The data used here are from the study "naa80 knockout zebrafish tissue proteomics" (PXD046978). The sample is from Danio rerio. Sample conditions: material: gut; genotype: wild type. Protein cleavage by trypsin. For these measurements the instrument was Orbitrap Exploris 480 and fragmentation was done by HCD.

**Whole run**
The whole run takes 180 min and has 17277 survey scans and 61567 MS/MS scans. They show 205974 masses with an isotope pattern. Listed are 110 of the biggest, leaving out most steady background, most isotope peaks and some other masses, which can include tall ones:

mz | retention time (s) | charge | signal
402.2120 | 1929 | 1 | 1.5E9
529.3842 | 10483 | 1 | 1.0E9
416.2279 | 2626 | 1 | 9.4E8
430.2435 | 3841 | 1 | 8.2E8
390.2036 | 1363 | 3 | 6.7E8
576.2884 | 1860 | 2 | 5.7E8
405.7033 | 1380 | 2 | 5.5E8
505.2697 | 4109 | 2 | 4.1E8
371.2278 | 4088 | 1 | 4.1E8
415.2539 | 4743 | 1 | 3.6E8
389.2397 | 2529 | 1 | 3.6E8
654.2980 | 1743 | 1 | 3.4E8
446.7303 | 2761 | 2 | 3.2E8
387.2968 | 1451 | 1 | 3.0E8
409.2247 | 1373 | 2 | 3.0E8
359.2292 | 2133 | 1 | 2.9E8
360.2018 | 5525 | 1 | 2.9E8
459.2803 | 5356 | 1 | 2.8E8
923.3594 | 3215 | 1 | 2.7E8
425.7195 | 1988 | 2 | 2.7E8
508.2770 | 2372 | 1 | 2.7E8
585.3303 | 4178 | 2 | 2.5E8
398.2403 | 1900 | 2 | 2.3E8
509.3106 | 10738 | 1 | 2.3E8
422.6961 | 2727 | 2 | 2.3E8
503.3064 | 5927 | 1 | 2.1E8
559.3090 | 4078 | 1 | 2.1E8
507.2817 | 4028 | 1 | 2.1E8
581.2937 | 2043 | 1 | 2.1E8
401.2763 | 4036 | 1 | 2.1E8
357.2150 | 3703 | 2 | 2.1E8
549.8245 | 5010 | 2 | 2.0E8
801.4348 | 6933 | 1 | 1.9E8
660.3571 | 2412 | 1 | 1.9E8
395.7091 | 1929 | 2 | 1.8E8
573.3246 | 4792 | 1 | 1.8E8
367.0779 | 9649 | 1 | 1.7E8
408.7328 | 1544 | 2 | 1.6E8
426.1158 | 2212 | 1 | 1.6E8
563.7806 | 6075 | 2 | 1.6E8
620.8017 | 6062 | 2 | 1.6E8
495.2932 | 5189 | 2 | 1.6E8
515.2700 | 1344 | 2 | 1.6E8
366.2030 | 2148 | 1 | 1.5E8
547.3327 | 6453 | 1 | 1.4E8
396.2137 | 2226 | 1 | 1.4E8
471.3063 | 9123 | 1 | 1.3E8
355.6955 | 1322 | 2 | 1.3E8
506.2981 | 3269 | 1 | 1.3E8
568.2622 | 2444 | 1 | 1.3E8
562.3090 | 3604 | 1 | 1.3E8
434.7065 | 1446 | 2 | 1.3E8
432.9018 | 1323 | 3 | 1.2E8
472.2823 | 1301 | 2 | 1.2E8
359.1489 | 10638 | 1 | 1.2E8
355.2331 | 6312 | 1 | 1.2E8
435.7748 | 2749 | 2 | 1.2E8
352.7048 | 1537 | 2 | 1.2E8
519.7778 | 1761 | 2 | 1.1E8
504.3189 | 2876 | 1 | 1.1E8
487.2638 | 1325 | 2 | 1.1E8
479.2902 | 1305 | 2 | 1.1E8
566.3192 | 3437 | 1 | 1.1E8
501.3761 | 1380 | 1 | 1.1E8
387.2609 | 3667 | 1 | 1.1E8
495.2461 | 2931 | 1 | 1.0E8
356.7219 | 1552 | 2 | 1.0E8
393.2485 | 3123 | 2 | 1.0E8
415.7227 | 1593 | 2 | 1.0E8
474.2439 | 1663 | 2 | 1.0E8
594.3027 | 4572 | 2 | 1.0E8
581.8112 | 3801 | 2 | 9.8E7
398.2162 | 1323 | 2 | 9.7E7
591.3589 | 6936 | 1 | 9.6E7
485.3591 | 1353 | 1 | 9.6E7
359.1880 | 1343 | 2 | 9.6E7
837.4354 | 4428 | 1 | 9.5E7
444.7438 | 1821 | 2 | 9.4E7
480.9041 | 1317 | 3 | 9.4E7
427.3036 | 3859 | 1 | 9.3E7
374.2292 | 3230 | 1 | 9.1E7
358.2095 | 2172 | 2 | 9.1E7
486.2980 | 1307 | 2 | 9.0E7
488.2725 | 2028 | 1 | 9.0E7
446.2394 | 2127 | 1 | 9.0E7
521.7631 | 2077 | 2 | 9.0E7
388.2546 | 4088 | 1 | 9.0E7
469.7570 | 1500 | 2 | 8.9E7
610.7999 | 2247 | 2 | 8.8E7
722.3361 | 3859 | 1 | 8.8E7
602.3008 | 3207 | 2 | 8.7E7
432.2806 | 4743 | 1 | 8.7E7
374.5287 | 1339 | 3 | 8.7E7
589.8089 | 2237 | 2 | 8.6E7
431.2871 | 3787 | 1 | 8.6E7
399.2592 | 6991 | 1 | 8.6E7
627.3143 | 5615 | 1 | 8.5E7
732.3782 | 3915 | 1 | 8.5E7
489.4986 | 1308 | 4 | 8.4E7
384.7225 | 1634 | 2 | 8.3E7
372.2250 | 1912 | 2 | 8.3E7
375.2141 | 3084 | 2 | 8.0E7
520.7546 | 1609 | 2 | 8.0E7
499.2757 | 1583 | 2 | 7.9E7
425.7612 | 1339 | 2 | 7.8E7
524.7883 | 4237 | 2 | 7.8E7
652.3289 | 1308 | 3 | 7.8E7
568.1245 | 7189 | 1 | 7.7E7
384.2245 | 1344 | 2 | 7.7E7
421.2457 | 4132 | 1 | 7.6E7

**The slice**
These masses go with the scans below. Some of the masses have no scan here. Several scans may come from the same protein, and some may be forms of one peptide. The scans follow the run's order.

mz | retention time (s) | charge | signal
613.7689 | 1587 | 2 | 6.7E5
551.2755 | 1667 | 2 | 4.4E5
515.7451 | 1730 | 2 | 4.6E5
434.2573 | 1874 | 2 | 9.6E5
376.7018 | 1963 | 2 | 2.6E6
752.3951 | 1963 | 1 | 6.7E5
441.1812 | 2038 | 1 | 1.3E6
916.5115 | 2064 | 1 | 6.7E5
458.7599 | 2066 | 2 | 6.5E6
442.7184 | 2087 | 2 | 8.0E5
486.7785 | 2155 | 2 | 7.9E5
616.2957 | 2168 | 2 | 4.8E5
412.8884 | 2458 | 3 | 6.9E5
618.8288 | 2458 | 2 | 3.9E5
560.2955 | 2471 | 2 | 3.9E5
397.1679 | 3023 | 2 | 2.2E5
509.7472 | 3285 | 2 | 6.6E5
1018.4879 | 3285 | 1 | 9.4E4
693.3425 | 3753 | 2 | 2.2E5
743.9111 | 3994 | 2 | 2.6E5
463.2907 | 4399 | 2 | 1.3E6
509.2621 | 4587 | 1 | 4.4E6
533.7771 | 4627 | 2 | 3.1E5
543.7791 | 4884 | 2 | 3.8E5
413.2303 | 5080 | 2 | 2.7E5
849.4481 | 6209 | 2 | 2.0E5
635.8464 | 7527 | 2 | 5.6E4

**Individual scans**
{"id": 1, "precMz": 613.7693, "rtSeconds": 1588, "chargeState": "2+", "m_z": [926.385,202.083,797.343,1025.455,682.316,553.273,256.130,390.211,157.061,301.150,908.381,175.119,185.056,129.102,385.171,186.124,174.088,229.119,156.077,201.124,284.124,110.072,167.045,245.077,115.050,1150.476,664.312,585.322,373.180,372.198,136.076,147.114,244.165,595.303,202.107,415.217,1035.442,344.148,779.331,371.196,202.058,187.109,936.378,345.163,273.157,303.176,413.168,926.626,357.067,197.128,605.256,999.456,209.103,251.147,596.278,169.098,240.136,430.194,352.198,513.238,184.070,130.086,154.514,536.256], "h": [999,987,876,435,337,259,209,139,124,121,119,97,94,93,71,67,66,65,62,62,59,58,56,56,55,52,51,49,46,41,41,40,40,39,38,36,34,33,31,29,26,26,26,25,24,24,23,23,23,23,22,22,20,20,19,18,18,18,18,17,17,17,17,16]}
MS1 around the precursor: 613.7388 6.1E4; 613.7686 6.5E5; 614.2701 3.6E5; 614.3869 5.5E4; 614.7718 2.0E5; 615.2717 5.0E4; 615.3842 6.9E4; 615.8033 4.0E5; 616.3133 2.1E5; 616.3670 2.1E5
Peptide call: SNVEDEYSQR (very strong, 99%)
Fragment matches:
136.076 → immonium Y
174.088 → a2
175.119 → y1
184.070 → b2-H2O
185.056 → b2-NH3
201.124 → int. VE-CO
202.083 → b2
229.119 → int. VE
245.077 → int. ED
273.157 → a3
284.124 → b3-NH3
301.150 → b3
303.176 → y2
344.148 → int. VED
372.198 → y3-H2O
373.180 → y3-NH3
390.211 → y3
413.168 → b4-NH3
430.194 → b4
553.273 → y4
605.256 → parent-NH3++
682.316 → y5
779.331 → y6-H2O
797.343 → y6
908.381 → y7-H2O
926.385 → y7
1025.455 → y8

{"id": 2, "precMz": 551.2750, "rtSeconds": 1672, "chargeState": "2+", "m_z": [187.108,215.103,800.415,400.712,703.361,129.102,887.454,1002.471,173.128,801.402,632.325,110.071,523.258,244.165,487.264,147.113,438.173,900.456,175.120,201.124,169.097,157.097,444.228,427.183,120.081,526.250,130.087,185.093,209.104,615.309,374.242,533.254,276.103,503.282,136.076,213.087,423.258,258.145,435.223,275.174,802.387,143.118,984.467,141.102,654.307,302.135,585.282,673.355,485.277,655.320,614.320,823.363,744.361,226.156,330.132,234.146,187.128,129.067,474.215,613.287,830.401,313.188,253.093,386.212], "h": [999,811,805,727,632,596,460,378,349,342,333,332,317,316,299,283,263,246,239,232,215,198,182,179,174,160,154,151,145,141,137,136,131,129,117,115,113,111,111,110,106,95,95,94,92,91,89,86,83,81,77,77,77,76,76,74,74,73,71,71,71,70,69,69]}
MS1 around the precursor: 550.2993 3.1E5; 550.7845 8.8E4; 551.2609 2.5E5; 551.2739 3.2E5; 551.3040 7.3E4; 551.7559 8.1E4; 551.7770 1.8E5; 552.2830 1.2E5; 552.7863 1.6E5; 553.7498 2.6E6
Peptide call: VDSPAEEVQK (very strong, 99%)
Fragment matches:
129.102 → y1-H2O
130.087 → y1-NH3
141.102 → int. PA-CO
147.113 → y1
157.097 → int. SP-CO
169.097 → int. PA
185.093 → int. SP
187.108 → a2
215.103 → b2
258.145 → y2-NH3
275.174 → y2
302.135 → b3
330.132 → int. AEE
374.242 → y3
400.712 → y7++
427.183 → int. PAEE
435.223 → y8-H2O++
444.228 → y8++
485.277 → y4-H2O
503.282 → y4
526.250 → int. PAEEV
614.320 → y5-H2O
632.325 → y5
654.307 → int. PAEEVQ
703.361 → y6
800.415 → y7
887.454 → y8
984.467 → y9-H2O
1002.471 → y9

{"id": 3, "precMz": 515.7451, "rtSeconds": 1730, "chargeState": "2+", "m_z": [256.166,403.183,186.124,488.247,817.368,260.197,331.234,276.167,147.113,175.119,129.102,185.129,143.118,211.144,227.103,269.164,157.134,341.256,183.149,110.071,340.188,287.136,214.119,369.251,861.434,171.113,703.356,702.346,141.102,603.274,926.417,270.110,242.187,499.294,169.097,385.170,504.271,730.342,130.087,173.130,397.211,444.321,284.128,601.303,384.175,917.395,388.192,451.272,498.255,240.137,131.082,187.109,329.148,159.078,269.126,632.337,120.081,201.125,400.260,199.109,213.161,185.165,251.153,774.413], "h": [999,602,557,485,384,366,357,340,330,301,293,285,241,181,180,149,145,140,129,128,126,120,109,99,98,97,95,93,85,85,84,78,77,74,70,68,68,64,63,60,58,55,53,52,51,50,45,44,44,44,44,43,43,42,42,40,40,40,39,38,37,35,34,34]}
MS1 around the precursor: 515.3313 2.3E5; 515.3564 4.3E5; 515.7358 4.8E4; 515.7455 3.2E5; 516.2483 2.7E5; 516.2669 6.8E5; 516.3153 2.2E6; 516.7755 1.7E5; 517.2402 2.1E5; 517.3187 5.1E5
Peptide call: NVDVDPDTR (very strong, 99%)
Fragment matches:
175.119 → y1
186.124 → a2
214.119 → b2
276.167 → y2
329.148 → b3
488.247 → y4
603.274 → y5
702.346 → y6
817.368 → y7

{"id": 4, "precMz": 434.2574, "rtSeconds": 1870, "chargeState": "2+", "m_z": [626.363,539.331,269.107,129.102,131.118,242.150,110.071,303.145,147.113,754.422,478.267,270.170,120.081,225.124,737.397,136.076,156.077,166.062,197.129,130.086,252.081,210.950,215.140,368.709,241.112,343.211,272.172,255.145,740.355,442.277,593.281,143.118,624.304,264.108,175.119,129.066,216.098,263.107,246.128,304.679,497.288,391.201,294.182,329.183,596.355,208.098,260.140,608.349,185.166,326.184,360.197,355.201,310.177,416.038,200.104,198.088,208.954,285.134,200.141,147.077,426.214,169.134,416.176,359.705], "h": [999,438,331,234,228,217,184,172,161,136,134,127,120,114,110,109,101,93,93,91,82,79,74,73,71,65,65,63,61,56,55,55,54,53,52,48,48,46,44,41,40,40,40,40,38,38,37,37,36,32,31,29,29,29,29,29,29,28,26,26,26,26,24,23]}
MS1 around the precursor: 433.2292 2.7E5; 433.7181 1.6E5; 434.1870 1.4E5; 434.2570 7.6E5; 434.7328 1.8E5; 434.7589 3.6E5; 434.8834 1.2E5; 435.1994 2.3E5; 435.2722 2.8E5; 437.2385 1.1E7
Peptide call: IQSPVAPR (very strong, 99%)
Fragment matches:
169.134 → int. PV-CO
175.119 → y1
197.129 → int. PV
198.088 → int. QS-H2O
216.098 → int. QS
225.124 → b2-NH3
242.150 → b2
255.145 → y2-NH3
270.170 → y5++
272.172 → y2
304.679 → y6-H2O++
326.184 → y3-NH3
329.183 → b3
343.211 → y3
355.201 → int. SPVA
368.709 → y7-H2O++
442.277 → y4
539.331 → y5
608.349 → y6-H2O
626.363 → y6
737.397 → y7-NH3
754.422 → y7

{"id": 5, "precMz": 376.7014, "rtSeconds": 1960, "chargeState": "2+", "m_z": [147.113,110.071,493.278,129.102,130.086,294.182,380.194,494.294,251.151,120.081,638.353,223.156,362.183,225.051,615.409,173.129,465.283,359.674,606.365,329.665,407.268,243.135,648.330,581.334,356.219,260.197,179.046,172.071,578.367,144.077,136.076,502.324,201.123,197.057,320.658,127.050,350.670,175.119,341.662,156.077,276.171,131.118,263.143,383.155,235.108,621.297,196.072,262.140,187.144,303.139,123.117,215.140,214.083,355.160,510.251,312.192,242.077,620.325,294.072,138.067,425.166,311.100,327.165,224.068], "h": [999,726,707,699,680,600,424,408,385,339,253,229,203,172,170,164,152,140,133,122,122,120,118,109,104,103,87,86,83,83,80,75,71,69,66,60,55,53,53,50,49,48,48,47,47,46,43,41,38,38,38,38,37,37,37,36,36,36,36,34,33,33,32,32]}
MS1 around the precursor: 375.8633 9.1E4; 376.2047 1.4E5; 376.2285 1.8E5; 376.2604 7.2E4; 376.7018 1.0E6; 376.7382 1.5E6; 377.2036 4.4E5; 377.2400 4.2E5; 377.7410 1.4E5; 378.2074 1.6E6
Peptide call: NGSSLFK (strong, 95%)
Fragment matches:
120.081 → immonium F
129.102 → y1-H2O
130.086 → y1-NH3
144.077 → a2
147.113 → y1
172.071 → b2
242.077 → b3-NH3
276.171 → y2-H2O
294.182 → y2
407.268 → y3
494.294 → y4
581.334 → y5
638.353 → y6

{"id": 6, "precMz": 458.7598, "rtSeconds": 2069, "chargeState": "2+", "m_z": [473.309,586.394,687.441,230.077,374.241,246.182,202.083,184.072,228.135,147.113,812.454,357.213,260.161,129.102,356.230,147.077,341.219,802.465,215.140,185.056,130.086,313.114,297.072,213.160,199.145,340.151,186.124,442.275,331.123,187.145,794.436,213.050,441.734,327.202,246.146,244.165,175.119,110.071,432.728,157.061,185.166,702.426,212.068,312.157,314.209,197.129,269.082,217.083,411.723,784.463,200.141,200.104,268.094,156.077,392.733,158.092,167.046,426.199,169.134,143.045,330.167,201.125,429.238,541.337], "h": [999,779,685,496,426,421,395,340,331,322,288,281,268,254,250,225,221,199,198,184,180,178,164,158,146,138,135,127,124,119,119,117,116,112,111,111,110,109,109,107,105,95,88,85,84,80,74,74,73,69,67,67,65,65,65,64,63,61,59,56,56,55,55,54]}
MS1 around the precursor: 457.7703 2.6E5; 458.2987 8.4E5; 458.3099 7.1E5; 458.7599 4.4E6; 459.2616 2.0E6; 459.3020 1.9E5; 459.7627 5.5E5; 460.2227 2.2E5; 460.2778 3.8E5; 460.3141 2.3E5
Peptide call: NDTLVQVK (very strong, 99%)
Fragment matches:
129.102 → y1-H2O
130.086 → y1-NH3
147.113 → y1
185.166 → int. LV-CO
187.145 → int. TL-CO
197.129 → int. TL-H2O
200.141 → int. VQ-CO
202.083 → a2
212.068 → b2-H2O
213.050 → b2-NH3
213.160 → int. LV
215.140 → int. TL
217.083 → int. DT
228.135 → int. VQ
230.077 → b2
246.182 → y2
312.157 → int. DTL-H2O
313.114 → b3-H2O
314.209 → int. TLV
327.202 → int. VQV
330.167 → int. DTL
331.123 → b3
341.219 → int. LVQ
356.230 → y3-H2O
357.213 → y3-NH3
374.241 → y3
392.733 → y7-H2O++
426.199 → b4-H2O
429.238 → int. DTLV
473.309 → y4
586.394 → y5
687.441 → y6
784.463 → y7-H2O
802.465 → y7

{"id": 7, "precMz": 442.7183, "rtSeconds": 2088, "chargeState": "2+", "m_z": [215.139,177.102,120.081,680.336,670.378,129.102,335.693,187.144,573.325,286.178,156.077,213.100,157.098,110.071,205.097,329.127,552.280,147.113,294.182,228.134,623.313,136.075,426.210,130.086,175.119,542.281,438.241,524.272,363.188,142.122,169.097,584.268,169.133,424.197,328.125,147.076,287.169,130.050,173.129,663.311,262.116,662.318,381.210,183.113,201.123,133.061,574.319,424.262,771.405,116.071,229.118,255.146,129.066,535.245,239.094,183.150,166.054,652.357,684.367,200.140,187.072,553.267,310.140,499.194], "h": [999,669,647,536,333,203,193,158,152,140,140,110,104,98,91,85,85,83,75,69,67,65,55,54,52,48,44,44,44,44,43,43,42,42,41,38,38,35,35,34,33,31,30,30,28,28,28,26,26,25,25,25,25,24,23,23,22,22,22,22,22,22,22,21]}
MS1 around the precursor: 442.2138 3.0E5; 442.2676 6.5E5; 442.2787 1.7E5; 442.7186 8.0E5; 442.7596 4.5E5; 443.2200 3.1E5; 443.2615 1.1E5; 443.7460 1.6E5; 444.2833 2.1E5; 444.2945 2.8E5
Peptide call: GFGANGSFK (very strong, 99%)
Fragment matches:
120.081 → immonium F
129.102 → y1-H2O
130.086 → y1-NH3
147.113 → y1
177.102 → a2
205.097 → b2
262.116 → b3
294.182 → y2
381.210 → y3
438.241 → y4
535.245 → y5-NH3
552.280 → y5
623.313 → y6
662.318 → y7-H2O
663.311 → y7-NH3
680.336 → y7

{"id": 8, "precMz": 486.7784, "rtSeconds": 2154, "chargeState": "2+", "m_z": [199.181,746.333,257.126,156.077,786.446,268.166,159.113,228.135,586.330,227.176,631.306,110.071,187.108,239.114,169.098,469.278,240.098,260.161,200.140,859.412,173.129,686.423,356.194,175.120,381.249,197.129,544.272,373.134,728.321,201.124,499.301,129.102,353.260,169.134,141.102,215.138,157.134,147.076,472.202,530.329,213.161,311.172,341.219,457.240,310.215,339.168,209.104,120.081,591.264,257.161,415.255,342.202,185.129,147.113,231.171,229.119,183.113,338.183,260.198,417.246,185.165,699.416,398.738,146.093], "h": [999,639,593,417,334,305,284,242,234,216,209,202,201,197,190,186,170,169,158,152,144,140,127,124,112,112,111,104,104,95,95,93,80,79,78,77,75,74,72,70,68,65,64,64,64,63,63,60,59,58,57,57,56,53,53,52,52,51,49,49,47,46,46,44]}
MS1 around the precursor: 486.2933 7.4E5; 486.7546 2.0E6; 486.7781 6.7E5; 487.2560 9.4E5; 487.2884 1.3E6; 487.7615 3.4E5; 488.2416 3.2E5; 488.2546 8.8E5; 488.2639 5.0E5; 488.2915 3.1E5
Peptide call: TGQGVILER (moderate, 70%) or none of these (very weak, 30%)
Fragment matches:
175.120 → y1
398.738 → y7-H2O++
417.246 → y3
530.329 → y4
686.423 → y6

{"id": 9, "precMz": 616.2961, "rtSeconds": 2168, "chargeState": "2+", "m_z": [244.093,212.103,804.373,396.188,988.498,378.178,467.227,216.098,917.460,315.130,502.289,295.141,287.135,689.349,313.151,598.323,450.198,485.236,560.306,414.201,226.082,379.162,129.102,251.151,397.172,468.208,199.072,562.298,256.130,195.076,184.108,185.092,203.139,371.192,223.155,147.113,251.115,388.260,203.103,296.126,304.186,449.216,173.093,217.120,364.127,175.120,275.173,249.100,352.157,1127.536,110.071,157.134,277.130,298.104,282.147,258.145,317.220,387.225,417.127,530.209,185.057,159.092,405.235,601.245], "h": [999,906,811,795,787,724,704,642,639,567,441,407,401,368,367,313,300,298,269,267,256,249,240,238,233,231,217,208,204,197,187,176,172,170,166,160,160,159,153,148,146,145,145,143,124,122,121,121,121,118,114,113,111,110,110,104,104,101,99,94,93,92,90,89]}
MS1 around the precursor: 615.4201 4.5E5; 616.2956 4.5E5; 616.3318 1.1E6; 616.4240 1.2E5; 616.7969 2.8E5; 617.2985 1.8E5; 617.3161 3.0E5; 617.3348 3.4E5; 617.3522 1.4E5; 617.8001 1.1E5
Peptide call: NEALDEGDLQK (very strong, 99%)
Fragment matches:
129.102 → y1-H2O
147.113 → y1
216.098 → a2
226.082 → b2-H2O
244.093 → b2
258.145 → y2-NH3
275.173 → y2
287.135 → a3
298.104 → b3-NH3
315.130 → b3
388.260 → y3
414.201 → int. GDLQ
417.127 → int. DEGD
560.306 → y5
689.349 → y6
804.373 → y7
917.460 → y8
988.498 → y9

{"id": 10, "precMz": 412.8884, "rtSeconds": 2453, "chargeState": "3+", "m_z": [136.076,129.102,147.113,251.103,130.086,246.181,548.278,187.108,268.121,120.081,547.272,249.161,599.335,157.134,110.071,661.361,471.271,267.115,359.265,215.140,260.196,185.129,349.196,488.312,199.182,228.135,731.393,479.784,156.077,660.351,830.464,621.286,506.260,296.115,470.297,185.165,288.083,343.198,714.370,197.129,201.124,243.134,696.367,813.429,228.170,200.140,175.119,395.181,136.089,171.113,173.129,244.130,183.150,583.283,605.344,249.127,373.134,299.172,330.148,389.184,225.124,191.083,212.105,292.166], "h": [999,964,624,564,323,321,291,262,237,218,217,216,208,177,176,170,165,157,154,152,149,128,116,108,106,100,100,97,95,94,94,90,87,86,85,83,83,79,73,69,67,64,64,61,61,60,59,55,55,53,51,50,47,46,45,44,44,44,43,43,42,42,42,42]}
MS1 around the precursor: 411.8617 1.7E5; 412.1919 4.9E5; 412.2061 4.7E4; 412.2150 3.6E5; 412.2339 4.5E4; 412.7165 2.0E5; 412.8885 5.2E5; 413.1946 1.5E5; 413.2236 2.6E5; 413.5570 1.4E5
Peptide call: DYKVDQEIVK (very strong, 99%)
Fragment matches:
129.102 → y1-H2O
130.086 → y1-NH3
136.076 → immonium Y
147.113 → y1
215.140 → int. EI-CO
225.124 → int. EI-H2O
228.170 → y2-H2O
243.134 → int. EI
246.181 → y2
251.103 → a2
292.166 → int. YK
343.198 → int. KVD
359.265 → y3
373.134 → int. DQE
389.184 → b3-H2O
470.297 → y4-H2O
471.271 → y8-NH3++
479.784 → y8++
488.312 → y4
506.260 → b4
599.335 → y5-NH3
621.286 → b5
714.370 → y6-NH3
731.393 → y6
813.429 → y7-NH3
830.464 → y7

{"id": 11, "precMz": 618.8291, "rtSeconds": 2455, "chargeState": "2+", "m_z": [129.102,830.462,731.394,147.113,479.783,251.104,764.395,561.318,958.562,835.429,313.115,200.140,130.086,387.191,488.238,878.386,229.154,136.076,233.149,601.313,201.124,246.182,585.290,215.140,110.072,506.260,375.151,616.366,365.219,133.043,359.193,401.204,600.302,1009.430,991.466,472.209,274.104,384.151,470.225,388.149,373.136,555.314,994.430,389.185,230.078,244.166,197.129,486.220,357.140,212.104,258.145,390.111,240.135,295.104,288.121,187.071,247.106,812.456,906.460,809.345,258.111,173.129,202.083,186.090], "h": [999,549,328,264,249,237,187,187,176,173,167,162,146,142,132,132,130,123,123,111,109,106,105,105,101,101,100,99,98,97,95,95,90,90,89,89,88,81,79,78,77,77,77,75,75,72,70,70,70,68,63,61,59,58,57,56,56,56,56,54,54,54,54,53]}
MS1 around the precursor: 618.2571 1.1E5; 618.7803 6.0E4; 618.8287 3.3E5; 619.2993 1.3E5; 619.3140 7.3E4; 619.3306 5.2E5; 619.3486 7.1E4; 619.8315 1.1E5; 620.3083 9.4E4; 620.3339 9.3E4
Same neutral mass as scan 10, in a different charge state and at about the same time. The peaks in common include that scan's b4, y1, y2, y6, y7 and y8++.
Peptide call: DYKVDQEIVK (very strong, 99%)
Fragment matches:
129.102 → y1-H2O
130.086 → y1-NH3
136.076 → immonium Y
147.113 → y1
229.154 → y2-NH3
246.182 → y2
251.104 → a2
373.136 → int. DQE
389.185 → b3-H2O
479.783 → y8++
486.220 → int. DQEI
506.260 → b4
561.318 → y9++
616.366 → y5
731.394 → y6
812.456 → y7-H2O
830.462 → y7
878.386 → b7
958.562 → y8
991.466 → b8

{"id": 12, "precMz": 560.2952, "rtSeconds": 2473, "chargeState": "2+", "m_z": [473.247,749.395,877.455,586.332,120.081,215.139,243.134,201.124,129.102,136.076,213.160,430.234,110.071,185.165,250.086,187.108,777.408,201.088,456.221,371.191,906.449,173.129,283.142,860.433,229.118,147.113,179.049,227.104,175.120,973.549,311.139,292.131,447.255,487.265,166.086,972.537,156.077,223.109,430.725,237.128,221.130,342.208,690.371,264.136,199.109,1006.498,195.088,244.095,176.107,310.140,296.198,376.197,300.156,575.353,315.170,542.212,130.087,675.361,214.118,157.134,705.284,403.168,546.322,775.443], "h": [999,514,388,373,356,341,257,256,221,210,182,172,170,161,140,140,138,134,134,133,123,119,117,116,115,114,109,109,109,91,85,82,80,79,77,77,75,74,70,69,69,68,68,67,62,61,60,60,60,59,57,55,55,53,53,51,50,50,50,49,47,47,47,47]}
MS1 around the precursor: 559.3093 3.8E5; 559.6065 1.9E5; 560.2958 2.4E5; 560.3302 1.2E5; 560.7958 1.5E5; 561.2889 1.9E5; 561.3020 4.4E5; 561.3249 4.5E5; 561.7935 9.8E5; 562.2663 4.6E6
Peptide call: LEQYLPSNR (very strong, 99%)
Fragment matches:
136.076 → immonium Y
175.120 → y1
215.139 → a2
237.128 → y4++
243.134 → b2
264.136 → int. QY-CO
292.131 → int. QY
371.191 → b3
376.197 → y3
456.221 → y4-NH3
473.247 → y4
586.332 → y5
749.395 → y6
860.433 → y7-NH3
877.455 → y7
1006.498 → y8
Apparently also in the isolation window: GGVESDLTVSR, 2+, precursor 560.29. Ions: b3 214.118, y5 575.353, y7 777.408, y8 906.449

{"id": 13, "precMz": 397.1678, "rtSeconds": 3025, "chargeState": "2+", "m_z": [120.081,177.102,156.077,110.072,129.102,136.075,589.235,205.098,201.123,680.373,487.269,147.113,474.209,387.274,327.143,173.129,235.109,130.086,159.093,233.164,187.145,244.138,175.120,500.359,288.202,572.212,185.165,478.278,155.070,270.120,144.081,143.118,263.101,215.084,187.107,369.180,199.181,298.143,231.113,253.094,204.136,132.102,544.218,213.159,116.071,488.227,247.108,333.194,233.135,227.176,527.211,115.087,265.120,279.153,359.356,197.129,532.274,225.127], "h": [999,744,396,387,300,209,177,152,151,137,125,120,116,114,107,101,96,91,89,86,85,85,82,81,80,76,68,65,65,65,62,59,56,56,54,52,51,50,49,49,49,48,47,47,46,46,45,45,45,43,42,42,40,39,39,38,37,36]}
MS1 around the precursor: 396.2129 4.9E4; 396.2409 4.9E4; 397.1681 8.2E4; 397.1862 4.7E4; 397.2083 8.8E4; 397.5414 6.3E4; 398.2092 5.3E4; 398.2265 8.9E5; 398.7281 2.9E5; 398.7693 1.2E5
Peptide call: GFDFGNH (strong, 95%)
Fragment matches:
110.072 → immonium H
120.081 → immonium F
156.077 → y1
177.102 → a2
205.098 → b2
235.109 → int. FD-CO
253.094 → y2-NH3
263.101 → int. FD
270.120 → y2
327.143 → y3
474.209 → y4
572.212 → y5-NH3
589.235 → y5

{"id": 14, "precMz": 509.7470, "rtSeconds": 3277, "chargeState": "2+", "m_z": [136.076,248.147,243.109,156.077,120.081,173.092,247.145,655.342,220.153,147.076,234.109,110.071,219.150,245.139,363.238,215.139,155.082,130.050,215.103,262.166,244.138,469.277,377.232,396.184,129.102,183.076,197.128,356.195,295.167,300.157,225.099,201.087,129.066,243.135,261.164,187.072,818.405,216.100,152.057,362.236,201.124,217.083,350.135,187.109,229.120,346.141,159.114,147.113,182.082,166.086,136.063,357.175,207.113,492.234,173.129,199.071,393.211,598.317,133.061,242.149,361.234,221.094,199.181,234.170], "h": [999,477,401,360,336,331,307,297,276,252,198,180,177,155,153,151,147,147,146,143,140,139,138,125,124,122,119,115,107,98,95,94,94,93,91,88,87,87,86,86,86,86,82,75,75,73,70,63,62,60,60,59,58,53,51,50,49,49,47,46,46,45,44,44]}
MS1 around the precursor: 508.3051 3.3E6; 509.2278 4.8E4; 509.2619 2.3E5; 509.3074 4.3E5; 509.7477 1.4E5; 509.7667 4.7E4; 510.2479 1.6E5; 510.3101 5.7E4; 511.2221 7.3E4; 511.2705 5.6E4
Peptide call: EAYGELISH (very strong, 99%)
Fragment matches:
110.071 → immonium H
136.076 → immonium Y
156.077 → y1
173.092 → a2
183.076 → b2-H2O
201.087 → b2
225.099 → y2-H2O
243.109 → y2
300.157 → int. GEL
346.141 → b3-H2O
350.135 → int. YGE
356.195 → y3
469.277 → y4
598.317 → y5
655.342 → y6
818.405 → y7

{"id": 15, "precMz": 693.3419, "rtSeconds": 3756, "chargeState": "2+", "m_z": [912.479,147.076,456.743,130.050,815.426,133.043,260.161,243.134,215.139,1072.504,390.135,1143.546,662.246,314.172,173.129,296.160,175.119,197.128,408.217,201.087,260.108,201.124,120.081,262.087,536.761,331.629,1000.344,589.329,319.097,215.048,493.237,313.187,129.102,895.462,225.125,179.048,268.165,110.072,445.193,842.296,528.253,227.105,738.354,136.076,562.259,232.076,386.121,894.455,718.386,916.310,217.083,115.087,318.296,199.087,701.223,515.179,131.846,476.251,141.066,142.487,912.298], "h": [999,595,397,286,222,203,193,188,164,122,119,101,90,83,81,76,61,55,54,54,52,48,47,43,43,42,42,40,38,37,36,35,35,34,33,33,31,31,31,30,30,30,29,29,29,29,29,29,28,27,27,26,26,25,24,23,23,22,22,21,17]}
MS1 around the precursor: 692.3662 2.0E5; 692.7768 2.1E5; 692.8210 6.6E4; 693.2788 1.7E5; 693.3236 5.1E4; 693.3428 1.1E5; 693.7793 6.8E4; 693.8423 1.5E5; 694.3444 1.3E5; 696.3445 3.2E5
Peptide call: ELAC[+57.0215]PPELTAER (very strong, 99%)
Fragment matches:
133.043 → immonium C(cam)
175.119 → y1
201.087 → int. AE
215.139 → a2
225.125 → b2-H2O
227.105 → int. PE
232.076 → int. AC[+57.0215]
243.134 → b2
296.160 → b3-H2O
314.172 → b3
408.217 → y7++
456.743 → y8++
476.251 → y4
536.761 → y9++
589.329 → y5
815.426 → y7
912.479 → y8
1072.504 → y9
1143.546 → y10

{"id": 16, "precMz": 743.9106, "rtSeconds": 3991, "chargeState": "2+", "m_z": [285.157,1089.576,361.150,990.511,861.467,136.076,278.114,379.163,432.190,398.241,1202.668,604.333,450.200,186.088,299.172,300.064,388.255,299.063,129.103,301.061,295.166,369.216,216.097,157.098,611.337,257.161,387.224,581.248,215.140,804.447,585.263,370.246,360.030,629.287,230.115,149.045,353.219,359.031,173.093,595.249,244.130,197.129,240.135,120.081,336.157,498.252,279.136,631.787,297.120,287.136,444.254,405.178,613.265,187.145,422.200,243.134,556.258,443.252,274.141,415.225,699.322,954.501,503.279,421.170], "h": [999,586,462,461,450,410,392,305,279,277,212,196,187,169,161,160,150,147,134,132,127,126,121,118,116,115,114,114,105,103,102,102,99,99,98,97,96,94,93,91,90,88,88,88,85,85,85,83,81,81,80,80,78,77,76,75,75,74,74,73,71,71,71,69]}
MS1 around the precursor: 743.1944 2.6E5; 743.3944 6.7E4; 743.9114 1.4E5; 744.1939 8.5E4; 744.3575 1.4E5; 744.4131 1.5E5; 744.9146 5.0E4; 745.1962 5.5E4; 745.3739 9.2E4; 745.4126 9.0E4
Peptide call: VGQIVEGTVTDLQK (very strong, 99%)
Fragment matches:
129.103 → a2
157.098 → b2
257.161 → a3
285.157 → b3
299.172 → int. GQI
370.246 → y3-H2O
388.255 → y3
398.241 → b4
503.279 → y4
604.333 → y5
804.447 → y7
861.467 → y8
990.511 → y9
1089.576 → y10
1202.668 → y11

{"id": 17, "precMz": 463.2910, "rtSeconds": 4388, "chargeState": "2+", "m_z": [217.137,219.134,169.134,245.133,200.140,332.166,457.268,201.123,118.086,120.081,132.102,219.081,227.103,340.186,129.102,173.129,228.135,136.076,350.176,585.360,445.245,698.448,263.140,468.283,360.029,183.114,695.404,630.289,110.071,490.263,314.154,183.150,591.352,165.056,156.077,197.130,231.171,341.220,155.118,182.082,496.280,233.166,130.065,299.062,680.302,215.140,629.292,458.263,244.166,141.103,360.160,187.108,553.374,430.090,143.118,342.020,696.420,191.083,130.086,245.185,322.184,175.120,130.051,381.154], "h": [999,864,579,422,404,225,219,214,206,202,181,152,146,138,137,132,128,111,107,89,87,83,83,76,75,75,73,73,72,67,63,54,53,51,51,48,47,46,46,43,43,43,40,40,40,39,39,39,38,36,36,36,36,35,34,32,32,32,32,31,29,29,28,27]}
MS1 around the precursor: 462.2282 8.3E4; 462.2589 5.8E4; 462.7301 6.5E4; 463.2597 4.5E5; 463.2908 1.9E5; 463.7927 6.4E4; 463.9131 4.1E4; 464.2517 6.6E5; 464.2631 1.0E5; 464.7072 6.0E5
Peptide call: NLLKPEIV (moderate, 65%) or none of these (very weak, 35%)
Fragment matches:
118.086 → y1
200.140 → a2
228.135 → b2
231.171 → y2
341.220 → b3
457.268 → y4
585.360 → y5
695.404 → b6
698.448 → y6

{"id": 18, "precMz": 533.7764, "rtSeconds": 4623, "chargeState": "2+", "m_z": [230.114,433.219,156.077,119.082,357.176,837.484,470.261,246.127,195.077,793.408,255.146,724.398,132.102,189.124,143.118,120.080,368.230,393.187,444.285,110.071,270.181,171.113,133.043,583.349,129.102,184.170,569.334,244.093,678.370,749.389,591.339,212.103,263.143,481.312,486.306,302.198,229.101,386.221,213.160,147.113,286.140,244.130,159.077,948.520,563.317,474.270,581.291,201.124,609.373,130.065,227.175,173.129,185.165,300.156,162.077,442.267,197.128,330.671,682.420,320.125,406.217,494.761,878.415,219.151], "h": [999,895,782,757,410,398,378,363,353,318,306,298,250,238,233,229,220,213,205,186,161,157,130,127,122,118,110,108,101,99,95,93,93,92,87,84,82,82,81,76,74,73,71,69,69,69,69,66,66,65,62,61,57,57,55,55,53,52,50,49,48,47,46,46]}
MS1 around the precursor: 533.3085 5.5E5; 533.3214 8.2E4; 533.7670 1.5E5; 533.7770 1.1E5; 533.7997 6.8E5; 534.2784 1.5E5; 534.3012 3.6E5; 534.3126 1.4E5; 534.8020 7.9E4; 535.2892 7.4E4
Peptide call: KDSFISAEGL (moderate, 75%) or none of these (very weak, 25%)
Fragment matches:
120.080 → immonium F
132.102 → y1
171.113 → y2-H2O
189.124 → y2
244.130 → b2
300.156 → y3-H2O
330.671 → b6-H2O++
749.389 → b7

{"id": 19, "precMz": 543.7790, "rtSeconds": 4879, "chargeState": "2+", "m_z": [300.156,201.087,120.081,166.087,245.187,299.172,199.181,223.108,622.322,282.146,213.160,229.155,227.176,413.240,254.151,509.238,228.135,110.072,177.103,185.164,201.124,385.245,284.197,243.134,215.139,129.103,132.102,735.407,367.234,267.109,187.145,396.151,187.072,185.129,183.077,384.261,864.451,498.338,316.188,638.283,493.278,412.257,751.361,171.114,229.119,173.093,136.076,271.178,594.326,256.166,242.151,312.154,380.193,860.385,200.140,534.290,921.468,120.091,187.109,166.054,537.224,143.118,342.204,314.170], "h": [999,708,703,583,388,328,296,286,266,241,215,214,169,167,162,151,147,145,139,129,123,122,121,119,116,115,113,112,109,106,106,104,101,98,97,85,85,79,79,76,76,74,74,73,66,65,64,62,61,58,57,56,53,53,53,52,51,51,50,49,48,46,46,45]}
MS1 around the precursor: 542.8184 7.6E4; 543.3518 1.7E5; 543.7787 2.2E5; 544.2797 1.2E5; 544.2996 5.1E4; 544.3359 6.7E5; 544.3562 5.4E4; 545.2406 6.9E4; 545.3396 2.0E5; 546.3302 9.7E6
Peptide call: LIEHELEGF (very strong, 99%)
Fragment matches:
110.072 → immonium H
120.081 → immonium F
166.087 → y1
199.181 → a2
223.108 → y2
227.176 → b2
282.146 → int. LEG-H2O
300.156 → int. LEG
380.193 → int. IEH
396.151 → int. EHE
493.278 → b4
509.238 → int. IEHE
594.326 → a5
622.322 → b5
735.407 → b6
860.385 → y7
864.451 → b7
921.468 → b8

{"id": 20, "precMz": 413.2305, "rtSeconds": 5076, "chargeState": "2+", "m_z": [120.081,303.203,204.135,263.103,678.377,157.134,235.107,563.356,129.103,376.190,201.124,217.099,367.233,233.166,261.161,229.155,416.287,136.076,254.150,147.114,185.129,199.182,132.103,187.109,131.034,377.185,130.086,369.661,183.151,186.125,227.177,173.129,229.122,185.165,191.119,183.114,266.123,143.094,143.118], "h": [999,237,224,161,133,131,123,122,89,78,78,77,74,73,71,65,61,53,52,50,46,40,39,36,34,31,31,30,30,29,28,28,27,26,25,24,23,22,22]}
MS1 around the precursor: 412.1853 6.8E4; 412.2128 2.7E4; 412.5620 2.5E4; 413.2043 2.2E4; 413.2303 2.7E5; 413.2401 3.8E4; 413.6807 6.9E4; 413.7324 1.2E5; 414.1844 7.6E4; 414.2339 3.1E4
Peptide call: FDFIVGK (very strong, 99%)
Fragment matches:
120.081 → immonium F
129.103 → y1-H2O
130.086 → y1-NH3
147.114 → y1
186.125 → y2-H2O
187.109 → y2-NH3
204.135 → y2
233.166 → int. FI-CO
235.107 → a2
261.161 → int. FI
263.103 → b2
303.203 → y3
376.190 → int. DFI
416.287 → y4
563.356 → y5
678.377 → y6

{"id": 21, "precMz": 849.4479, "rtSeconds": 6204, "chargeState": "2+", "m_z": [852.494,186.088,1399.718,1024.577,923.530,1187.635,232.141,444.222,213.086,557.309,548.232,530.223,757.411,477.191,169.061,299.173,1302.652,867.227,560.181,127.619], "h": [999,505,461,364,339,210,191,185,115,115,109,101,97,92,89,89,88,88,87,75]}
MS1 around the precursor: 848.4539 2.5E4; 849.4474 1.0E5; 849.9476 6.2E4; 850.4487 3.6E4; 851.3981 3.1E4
Peptide call: GQLPDYTAPVVLPDGR (very strong, 99%)
Fragment matches:
169.061 → b2-NH3
186.088 → b2
213.086 → int. PD
232.141 → y2
299.173 → b3
444.222 → y4
548.232 → int. PDYTA
557.309 → y5
852.494 → y8
923.530 → y9
1024.577 → y10
1187.635 → y11
1302.652 → y12
1399.718 → y13

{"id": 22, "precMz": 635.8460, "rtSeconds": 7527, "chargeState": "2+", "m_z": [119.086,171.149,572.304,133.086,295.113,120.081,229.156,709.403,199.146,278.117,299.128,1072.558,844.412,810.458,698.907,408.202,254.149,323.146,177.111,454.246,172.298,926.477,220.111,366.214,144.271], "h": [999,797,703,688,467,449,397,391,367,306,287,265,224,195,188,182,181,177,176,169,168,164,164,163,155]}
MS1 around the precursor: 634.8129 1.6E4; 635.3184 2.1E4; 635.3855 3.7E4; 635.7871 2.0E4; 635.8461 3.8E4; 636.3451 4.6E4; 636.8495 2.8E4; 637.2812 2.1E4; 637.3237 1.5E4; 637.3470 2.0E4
Peptide call: VVFDTPVFHPL (very strong, 99%)
Fragment matches:
120.081 → immonium F
171.149 → a2
199.146 → b2
229.156 → y2
366.214 → y3
454.246 → y8-H2O++
709.403 → y6
810.458 → y7
1072.558 → y9

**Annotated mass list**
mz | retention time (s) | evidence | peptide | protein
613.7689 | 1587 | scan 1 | SNVEDEYSQR | iqgap1
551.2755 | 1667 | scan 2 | VDSPAEEVQK | ndufa10
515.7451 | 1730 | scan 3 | NVDVDPDTR | chkb
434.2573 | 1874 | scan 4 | IQSPVAPR | h6pd
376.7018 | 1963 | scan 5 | NGSSLFK | h1-10
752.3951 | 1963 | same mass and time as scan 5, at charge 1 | NGSSLFK | h1-10
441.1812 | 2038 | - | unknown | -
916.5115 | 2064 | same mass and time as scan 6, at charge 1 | NDTLVQVK | h1-10
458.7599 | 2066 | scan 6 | NDTLVQVK | h1-10
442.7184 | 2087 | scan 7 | GFGANGSFK | h1-10
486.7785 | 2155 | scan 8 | TGQGVILER (uncertain) | ndufa10, if the peptide is right
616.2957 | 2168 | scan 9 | NEALDEGDLQK | iqgap1
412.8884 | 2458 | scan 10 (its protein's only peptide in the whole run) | DYKVDQEIVK | ndufb10 (rests on one peptide)
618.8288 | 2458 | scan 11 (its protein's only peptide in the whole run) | DYKVDQEIVK | ndufb10 (rests on one peptide)
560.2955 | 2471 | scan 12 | LEQYLPSNR | chkb
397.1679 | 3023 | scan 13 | GFDFGNH | chkb
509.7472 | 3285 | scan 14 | EAYGELISH | h6pd
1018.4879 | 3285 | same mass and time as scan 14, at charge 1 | EAYGELISH | h6pd
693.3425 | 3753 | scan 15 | ELAC[+57.0215]PPELTAER | h6pd
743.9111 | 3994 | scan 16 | VGQIVEGTVTDLQK | pdcd11
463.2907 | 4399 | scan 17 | NLLKPEIV (uncertain) | h6pd, if the peptide is right
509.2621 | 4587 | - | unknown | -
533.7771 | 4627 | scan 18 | KDSFISAEGL (uncertain) | h6pd, if the peptide is right
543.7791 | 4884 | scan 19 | LIEHELEGF | drg1
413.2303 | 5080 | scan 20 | FDFIVGK | pdcd11
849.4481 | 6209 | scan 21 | GQLPDYTAPVVLPDGR | drg1
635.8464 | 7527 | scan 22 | VVFDTPVFHPL | aktip

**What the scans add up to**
- Scans 1 and 9: 2 peptides of Ras GTPase-activating-like protein IQGAP1 isoform X1 (iqgap1, A0AC58FXE0). These scans cover residues 486-495 and 545-555 of its 1655 residues.
- Scans 3, 12 and 13: 3 peptides of Ethanolamine kinase (chkb, Q1LXT9). These scans cover residues 99-107, 205-213 and 339-345 of its 451 residues.
- Scans 4, 14 and 15: 3 peptides of GDH/6PGL endoplasmic bifunctional protein (h6pd, E7FGT2). These scans cover residues 90-101 and 452-468 of its 791 residues. Scans 17 and 18 may belong here too.
- Scans 5, 6 and 7: 3 peptides of H1 histone family, member X (h1-10, Q802U8). These scans cover residues 58-64 and 94-110 of its 192 residues.
- Scans 16 and 20: 2 peptides of Protein RRP5 homolog (pdcd11, A0A8M1NCQ8). These scans cover residues 444-457 and 618-624 of its 1816 residues.
- Scans 19 and 21: 2 peptides of Developmentally-regulated GTP-binding protein 1 (drg1, Q7T340). These scans cover residues 159-167 and 299-314 of its 366 residues.